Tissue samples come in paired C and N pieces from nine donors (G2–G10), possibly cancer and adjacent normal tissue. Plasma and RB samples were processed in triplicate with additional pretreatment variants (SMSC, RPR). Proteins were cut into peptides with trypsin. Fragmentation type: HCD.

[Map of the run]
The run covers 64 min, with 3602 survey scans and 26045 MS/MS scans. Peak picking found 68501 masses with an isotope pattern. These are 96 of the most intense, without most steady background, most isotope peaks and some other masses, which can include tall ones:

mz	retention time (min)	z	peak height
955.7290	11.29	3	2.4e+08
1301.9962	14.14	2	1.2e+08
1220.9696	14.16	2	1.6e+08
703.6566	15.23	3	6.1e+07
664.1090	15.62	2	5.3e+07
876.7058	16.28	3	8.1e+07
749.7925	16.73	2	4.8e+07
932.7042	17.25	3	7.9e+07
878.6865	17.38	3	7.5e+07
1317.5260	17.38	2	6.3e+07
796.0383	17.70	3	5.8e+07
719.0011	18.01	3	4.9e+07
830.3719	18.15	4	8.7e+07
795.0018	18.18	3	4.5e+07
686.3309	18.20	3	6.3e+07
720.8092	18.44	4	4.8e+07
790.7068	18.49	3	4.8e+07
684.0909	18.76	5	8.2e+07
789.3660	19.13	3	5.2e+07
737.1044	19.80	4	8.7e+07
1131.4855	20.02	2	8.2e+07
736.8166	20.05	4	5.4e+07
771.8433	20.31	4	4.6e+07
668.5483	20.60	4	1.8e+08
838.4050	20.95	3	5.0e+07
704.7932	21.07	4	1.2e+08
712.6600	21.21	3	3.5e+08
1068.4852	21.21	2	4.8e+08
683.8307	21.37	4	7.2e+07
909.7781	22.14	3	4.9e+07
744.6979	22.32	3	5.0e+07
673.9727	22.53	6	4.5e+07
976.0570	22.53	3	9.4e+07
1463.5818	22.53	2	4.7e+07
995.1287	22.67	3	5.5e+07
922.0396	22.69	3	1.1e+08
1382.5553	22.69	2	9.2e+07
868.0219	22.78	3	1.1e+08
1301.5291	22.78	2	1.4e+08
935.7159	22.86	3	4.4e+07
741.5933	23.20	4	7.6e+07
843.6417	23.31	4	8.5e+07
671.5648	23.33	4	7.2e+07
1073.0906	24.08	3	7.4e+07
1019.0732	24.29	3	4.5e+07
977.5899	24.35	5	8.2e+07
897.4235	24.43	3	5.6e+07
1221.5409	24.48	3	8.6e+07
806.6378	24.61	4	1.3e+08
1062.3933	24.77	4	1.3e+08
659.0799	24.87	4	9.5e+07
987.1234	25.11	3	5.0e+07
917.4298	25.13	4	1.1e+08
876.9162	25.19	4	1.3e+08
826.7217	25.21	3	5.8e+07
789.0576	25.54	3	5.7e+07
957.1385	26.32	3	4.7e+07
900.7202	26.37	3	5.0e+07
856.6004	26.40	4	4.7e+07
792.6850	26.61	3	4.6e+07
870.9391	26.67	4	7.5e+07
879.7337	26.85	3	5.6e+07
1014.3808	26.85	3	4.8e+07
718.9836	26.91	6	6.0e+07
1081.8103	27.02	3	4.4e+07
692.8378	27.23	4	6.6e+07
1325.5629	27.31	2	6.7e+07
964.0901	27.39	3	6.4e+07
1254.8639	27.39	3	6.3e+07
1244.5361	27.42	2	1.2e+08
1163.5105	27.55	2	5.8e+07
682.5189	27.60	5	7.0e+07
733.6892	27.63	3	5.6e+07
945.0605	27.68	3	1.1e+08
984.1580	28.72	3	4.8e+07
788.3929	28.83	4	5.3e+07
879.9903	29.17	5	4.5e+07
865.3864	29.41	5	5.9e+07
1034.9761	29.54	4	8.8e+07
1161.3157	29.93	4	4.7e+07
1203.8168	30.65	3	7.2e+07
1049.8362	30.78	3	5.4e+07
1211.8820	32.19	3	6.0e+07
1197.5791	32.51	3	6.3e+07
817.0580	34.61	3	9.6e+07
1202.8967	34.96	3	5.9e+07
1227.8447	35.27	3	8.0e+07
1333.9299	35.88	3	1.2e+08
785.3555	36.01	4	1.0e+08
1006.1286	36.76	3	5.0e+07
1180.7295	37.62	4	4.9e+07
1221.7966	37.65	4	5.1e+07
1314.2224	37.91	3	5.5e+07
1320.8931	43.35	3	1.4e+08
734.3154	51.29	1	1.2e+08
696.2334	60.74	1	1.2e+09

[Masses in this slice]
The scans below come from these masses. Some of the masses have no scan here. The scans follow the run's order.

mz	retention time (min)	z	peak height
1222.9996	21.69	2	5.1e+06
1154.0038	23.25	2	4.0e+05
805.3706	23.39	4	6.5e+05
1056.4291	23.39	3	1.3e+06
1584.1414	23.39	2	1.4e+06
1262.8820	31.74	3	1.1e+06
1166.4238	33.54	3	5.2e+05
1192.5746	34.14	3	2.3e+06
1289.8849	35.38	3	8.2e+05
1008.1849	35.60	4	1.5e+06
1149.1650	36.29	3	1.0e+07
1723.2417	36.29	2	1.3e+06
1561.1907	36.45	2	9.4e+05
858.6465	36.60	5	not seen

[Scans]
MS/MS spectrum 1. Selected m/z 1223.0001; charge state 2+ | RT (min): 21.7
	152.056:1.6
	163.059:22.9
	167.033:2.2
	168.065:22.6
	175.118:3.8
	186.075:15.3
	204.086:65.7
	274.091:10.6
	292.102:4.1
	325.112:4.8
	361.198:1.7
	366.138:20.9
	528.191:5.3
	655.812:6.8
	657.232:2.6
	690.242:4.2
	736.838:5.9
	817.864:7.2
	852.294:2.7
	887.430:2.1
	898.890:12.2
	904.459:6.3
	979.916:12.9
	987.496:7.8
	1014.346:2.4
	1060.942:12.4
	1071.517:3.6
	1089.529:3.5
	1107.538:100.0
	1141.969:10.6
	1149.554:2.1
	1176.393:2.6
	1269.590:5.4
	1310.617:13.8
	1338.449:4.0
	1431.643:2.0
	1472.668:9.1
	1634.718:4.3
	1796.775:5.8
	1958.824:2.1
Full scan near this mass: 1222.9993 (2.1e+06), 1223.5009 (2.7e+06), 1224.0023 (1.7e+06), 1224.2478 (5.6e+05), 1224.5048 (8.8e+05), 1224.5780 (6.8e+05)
Labelled peaks: ox HexNAc-2H2O at 168.07; y1+ at 175.12; ox HexNAc-H2O at 186.08; ox HexNAc at 204.09; y2+ at 361.20; ox HexHexNAc at 366.14; ox Hex2HexNAc at 528.19; Y2++ at 655.81; Y3++ at 736.84; Y4++ at 817.86; Y5++ at 898.89; Y0+ at 904.46; Y1+ at 1107.54; Y2+ at 1310.62; Y3+ at 1472.67; Y4+ at 1634.72; Y5+ at 1796.78
Match: GASNLTWR, glycosylated (about 1541 Da of glycan, composition uncertain)
Chance of being right: 0.90
Competing matches: -

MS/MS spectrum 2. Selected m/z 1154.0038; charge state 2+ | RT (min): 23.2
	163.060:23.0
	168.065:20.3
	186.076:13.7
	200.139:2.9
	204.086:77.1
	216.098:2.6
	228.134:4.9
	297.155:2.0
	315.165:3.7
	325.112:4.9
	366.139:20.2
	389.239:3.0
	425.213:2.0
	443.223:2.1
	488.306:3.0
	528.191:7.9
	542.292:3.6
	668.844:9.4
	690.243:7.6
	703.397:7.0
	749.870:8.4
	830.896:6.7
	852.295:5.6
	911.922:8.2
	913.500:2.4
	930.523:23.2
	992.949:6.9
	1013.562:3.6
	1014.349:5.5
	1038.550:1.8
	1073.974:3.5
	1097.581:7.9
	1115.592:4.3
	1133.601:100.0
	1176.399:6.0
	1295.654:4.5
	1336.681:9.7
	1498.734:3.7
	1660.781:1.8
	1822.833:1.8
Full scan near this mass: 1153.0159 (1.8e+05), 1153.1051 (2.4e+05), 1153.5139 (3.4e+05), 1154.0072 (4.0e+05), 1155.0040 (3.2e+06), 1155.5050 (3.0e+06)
Labelled peaks: none
Match: unassigned

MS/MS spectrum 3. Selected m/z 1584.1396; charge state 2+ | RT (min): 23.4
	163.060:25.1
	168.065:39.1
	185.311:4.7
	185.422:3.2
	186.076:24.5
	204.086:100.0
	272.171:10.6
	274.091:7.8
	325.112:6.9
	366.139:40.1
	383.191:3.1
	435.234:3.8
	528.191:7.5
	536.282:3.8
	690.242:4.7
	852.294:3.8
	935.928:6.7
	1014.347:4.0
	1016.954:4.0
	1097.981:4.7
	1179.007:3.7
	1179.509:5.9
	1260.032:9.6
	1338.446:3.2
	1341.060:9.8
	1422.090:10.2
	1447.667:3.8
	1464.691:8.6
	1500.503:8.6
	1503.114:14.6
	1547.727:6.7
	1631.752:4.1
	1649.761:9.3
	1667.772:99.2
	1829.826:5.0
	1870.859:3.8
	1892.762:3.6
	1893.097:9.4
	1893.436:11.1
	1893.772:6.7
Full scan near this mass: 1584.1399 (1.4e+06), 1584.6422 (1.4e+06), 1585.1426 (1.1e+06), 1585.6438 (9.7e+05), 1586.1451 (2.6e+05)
Labelled peaks: ox HexNAc-2H2O at 168.07; ox HexNAc-H2O at 186.08; ox HexNAc at 204.09; y2+ at 272.17; ox HexHexNAc at 366.14; b4-H2O+ at 383.19; y3+ at 435.23; ox Hex2HexNAc at 528.19; y4+ at 536.28; Y2++ at 935.93; Y3++ at 1016.95; Y4++ at 1097.98; Y5++ at 1179.01; Y5++ isotope at 1179.51; Y0+ at 1464.69; Y1+ at 1667.77; Y2+ at 1870.86
Match: EASIVGENETYPR plus an N-glycan near 1703 Da; its composition is open
Chance of being right: 0.90
Competing matches: -

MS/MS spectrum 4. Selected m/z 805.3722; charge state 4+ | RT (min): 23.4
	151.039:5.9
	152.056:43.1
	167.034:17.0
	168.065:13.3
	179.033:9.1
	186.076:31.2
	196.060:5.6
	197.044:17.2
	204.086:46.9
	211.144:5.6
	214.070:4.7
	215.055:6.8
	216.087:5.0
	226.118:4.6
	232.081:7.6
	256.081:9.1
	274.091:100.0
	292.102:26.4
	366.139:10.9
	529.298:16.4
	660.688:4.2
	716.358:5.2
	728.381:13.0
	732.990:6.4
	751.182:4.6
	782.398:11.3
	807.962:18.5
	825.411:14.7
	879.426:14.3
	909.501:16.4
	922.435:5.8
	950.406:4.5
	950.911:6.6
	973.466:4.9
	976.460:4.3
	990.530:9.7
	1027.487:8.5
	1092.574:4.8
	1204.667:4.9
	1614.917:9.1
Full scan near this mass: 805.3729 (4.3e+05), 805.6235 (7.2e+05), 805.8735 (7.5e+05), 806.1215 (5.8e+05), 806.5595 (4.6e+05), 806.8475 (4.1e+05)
Labelled peaks: none
Match: no peptide assigned

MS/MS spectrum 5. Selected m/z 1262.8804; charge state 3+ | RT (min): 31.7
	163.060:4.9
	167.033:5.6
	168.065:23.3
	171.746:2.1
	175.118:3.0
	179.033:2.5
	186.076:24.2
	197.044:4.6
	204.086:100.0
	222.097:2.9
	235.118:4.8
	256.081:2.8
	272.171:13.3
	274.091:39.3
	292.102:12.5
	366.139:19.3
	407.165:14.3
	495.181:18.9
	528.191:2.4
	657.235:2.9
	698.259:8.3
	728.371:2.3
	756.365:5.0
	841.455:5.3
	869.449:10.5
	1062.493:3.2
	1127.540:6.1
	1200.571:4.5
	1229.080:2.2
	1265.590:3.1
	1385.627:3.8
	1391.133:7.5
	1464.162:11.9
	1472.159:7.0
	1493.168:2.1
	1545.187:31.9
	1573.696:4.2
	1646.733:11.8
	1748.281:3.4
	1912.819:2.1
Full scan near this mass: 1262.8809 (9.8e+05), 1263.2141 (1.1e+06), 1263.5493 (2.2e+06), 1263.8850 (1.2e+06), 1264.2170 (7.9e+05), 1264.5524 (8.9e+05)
Labelled peaks: none
Match: none found

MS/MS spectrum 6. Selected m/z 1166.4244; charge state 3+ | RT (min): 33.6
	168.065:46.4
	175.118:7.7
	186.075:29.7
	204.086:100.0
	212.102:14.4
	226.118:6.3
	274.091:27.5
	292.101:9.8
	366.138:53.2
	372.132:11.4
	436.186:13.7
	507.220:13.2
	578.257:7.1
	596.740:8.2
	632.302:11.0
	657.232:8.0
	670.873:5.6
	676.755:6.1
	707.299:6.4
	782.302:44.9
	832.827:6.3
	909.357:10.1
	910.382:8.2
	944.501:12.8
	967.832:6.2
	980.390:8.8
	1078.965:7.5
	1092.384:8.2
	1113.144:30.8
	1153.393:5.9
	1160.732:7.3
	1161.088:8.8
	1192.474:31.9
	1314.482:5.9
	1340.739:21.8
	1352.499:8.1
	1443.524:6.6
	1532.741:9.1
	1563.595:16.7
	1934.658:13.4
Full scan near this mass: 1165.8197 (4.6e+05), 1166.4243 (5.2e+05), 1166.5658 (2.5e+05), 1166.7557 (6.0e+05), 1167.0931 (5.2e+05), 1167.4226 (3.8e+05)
Labelled peaks: int PNC(cam) at 372.13; y3+ at 436.19; y4+ at 507.22; y5+ at 578.26; y11++ at 596.74; y12++ at 676.76; y6+ at 707.30; y14++ at 782.30; y15++ at 832.83; y8+ at 909.36; y9+ at 980.39; y19++ at 1092.38; y11+ at 1192.47; b11+ at 1314.48; y12+ at 1352.50; b12+ at 1443.52; y14+ at 1563.60; b16+ at 1934.66
Match: C(cam)SNGC(cam)C(cam)IDSFLEC(cam)DDTPNC(cam)PDASDEAAC(cam)EK
Chance of being right: 0.90
Competing matches: -

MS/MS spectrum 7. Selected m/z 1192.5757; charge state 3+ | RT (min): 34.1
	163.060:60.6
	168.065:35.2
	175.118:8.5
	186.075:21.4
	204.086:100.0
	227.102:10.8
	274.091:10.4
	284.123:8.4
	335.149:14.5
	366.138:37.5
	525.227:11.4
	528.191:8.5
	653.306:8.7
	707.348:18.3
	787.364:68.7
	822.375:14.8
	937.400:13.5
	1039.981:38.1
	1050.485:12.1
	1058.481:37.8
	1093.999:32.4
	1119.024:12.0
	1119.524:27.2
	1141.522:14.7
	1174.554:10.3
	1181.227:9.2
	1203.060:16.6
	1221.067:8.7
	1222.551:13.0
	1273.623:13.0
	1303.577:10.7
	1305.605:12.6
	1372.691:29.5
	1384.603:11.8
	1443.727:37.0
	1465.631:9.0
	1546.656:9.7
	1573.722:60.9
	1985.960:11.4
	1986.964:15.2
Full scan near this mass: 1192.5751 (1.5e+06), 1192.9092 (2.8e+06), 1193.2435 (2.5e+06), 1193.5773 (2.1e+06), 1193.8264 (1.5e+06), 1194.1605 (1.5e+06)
Labelled peaks: none
Match: unassigned

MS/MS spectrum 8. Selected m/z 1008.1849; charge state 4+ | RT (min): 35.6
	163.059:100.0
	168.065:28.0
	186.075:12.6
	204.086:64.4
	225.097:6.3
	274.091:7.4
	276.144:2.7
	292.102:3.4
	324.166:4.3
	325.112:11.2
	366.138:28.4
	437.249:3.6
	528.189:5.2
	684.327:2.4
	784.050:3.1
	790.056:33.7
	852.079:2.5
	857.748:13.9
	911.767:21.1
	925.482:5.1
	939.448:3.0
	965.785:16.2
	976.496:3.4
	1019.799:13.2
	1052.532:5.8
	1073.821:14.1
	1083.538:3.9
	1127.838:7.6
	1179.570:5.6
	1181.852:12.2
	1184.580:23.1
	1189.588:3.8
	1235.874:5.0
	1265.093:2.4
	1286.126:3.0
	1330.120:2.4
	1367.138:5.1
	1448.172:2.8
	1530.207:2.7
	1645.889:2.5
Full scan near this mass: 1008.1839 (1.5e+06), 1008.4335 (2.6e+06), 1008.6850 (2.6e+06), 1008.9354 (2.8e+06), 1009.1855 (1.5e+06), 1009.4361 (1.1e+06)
Labelled peaks: ox HexNAc-2H2O at 168.07; ox HexNAc-H2O at 186.08; ox HexNAc at 204.09; b2+ at 225.10; b3+ at 324.17; ox HexHexNAc at 366.14; b4+ at 437.25; ox Hex2HexNAc at 528.19; Y1+++ at 790.06; Y2+++ at 857.75; Y3+++ at 911.77; b8+ at 939.45; Y4+++ at 965.79; y8+ at 976.50; Y5+++ at 1019.80; b9+ at 1052.53; Y1++ at 1184.58; b10+ at 1189.59; Y2++ at 1286.13; Y3++ at 1367.14; Y4++ at 1448.17
Match: HSVLWNAMIHPLC(cam)NMTLK with an N-glycan of about 1865 Da, composition not settled
Chance of being right: 0.90
Competing matches: -

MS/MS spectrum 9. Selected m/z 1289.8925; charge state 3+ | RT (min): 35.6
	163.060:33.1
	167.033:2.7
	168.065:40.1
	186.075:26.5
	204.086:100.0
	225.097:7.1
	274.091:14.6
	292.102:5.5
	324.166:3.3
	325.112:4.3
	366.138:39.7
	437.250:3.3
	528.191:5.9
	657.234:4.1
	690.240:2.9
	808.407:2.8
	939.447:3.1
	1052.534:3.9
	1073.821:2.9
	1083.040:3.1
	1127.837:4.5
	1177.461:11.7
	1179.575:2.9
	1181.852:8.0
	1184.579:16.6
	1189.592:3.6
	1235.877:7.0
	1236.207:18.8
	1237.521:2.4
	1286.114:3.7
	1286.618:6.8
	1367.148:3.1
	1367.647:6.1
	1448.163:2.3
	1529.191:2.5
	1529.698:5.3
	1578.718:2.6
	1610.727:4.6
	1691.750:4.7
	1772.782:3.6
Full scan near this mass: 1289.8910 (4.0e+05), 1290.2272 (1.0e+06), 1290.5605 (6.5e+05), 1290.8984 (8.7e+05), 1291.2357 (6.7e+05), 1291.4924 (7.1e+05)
Labelled peaks: ox HexNAc-2H2O at 168.07; ox HexNAc-H2O at 186.08; ox HexNAc at 204.09; b2+ at 225.10; b3+ at 324.17; ox HexHexNAc at 366.14; b4+ at 437.25; ox Hex2HexNAc at 528.19; b7+ at 808.41; b8+ at 939.45; b9+ at 1052.53; Y0++ at 1083.04; Y1++ at 1184.58; b10+ at 1189.59; Y2++ at 1286.11; Y2++ isotope at 1286.62; Y3++ at 1367.15; Y3++ isotope at 1367.65; Y4++ at 1448.16; Y5++ at 1529.19; Y5++ isotope at 1529.70
Match: HSVLWNAMIHPLC(cam)NMTLK plus an N-glycan near 1703 Da; its composition is open
Chance of being right: 0.90
Competing matches: -

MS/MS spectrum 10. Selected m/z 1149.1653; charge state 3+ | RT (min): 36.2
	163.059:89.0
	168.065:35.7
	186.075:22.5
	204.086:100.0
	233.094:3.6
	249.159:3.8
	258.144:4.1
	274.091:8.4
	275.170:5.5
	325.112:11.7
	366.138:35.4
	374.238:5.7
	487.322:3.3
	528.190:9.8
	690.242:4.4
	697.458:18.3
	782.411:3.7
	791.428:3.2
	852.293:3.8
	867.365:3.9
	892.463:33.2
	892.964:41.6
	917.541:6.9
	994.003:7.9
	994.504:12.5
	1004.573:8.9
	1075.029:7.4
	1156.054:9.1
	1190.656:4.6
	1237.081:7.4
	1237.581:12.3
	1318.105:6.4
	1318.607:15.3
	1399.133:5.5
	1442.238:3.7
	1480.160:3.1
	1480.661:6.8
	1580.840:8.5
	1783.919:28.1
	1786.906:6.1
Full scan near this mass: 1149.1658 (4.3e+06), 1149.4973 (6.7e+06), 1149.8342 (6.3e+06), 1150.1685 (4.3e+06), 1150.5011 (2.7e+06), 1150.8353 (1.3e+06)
Labelled peaks: ox HexNAc-2H2O at 168.07; ox HexNAc-H2O at 186.08; ox HexNAc at 204.09; a2+ at 249.16; y2-NH3+ at 258.14; y2+ at 275.17; ox HexHexNAc at 366.14; y3+ at 374.24; y4+ at 487.32; ox Hex2HexNAc at 528.19; y6+ at 697.46; b7-NH3+ at 867.37; Y1++ at 892.46; Y1++ isotope at 892.96; y8+ at 917.54; Y2++ at 994.00; Y2++ isotope at 994.50; y9+ at 1004.57; Y3++ at 1075.03; Y4++ at 1156.05; y10+ at 1190.66; Y5++ at 1237.08; Y5++ isotope at 1237.58; Y0+ at 1580.84; Y1+ at 1783.92
Match: IYNWSGYPLLVQK with an N-glycan of about 1865 Da, composition not settled
Chance of being right: 0.90
Competing matches: -

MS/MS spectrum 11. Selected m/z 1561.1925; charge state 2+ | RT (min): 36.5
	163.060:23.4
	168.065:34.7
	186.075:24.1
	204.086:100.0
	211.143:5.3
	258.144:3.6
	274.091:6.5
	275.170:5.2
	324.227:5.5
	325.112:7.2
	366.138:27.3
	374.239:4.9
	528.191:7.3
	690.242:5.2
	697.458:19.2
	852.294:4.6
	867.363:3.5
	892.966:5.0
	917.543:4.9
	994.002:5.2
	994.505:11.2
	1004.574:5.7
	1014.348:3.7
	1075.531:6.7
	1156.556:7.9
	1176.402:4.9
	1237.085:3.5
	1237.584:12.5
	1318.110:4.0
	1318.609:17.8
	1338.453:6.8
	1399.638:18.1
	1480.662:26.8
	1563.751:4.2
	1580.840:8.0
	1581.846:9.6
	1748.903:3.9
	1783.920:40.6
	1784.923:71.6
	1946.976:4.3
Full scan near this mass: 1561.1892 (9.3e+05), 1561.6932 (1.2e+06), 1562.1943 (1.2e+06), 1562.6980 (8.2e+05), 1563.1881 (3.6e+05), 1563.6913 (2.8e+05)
Labelled peaks: ox HexNAc-2H2O at 168.07; ox HexNAc-H2O at 186.08; ox HexNAc at 204.09; int PL at 211.14; y2-NH3+ at 258.14; y2+ at 275.17; int PLL at 324.23; ox HexHexNAc at 366.14; y3+ at 374.24; ox Hex2HexNAc at 528.19; y6+ at 697.46; b7-NH3+ at 867.36; y8+ at 917.54; Y2++ at 994.00; Y2++ isotope at 994.51; y9+ at 1004.57; Y5++ at 1237.09; Y0+ at 1580.84; Y0+ isotope at 1581.85; Y1+ at 1783.92; Y1+ isotope at 1784.92
Match: IYNWSGYPLLVQK, glycosylated (about 1541 Da of glycan, composition uncertain)
Chance of being right: 0.90
Competing matches: -

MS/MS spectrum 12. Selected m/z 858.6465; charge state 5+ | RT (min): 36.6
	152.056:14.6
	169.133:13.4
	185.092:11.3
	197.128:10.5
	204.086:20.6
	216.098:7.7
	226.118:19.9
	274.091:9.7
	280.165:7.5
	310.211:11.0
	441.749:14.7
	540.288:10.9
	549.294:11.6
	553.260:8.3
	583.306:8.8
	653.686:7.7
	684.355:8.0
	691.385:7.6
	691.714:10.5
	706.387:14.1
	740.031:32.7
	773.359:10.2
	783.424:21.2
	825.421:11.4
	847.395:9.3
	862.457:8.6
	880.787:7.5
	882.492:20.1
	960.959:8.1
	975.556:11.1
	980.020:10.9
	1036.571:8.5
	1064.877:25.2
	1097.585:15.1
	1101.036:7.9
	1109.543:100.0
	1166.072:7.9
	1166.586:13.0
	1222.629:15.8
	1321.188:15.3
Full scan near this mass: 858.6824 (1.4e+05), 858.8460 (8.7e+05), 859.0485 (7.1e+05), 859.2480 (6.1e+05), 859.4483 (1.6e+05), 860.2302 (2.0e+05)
Labelled peaks: int PV-CO at 169.13; int PS at 185.09; int PV at 197.13; int SQ at 216.10; int QP at 226.12; int PVL at 310.21; b8++ at 441.75; b10-H2O++ at 540.29; b10++ at 549.29; int PTEPQ at 553.26; b5+ at 583.31; b6+ at 684.36; y21+++ at 740.03; b7+ at 783.42; b15++ at 825.42; y16++ at 847.40; y8+ at 862.46; y25+++ at 880.79; b8+ at 882.49; y18++ at 960.96; b18++ at 980.02; b19++ at 1036.57; y30+++ at 1064.88; b10+ at 1097.59; y21-NH3++ at 1101.04; y21++ at 1109.54; y23++ at 1222.63
Match: KEPEVTVVSQPTEPQPVLIPSININSDSGENKEEIGSLSK
Chance of being right: 0.90
Competing matches: -

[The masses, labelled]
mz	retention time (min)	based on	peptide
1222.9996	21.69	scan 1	GASNLTWR plus an N-glycan near 1541 Da; its composition is open
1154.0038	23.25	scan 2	unknown
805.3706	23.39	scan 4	unknown
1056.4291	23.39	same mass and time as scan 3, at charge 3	EASIVGENETYPR plus an N-glycan near 1703 Da; its composition is open
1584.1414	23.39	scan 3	EASIVGENETYPR with an N-glycan of about 1703 Da, composition not settled
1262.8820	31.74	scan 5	unknown
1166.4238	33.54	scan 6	C(cam)SNGC(cam)C(cam)IDSFLEC(cam)DDTPNC(cam)PDASDEAAC(cam)EK
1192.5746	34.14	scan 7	unknown
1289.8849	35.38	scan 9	HSVLWNAMIHPLC(cam)NMTLK carrying about 1703 Da of N-glycan of unsettled composition
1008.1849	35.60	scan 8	HSVLWNAMIHPLC(cam)NMTLK plus an N-glycan near 1865 Da; its composition is open
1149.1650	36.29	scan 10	IYNWSGYPLLVQK, glycosylated (about 1865 Da of glycan, composition uncertain)
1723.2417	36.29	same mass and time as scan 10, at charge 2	IYNWSGYPLLVQK plus an N-glycan near 1865 Da; its composition is open
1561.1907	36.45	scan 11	IYNWSGYPLLVQK, glycosylated (about 1541 Da of glycan, composition uncertain)
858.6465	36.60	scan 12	KEPEVTVVSQPTEPQPVLIPSININSDSGENKEEIGSLSK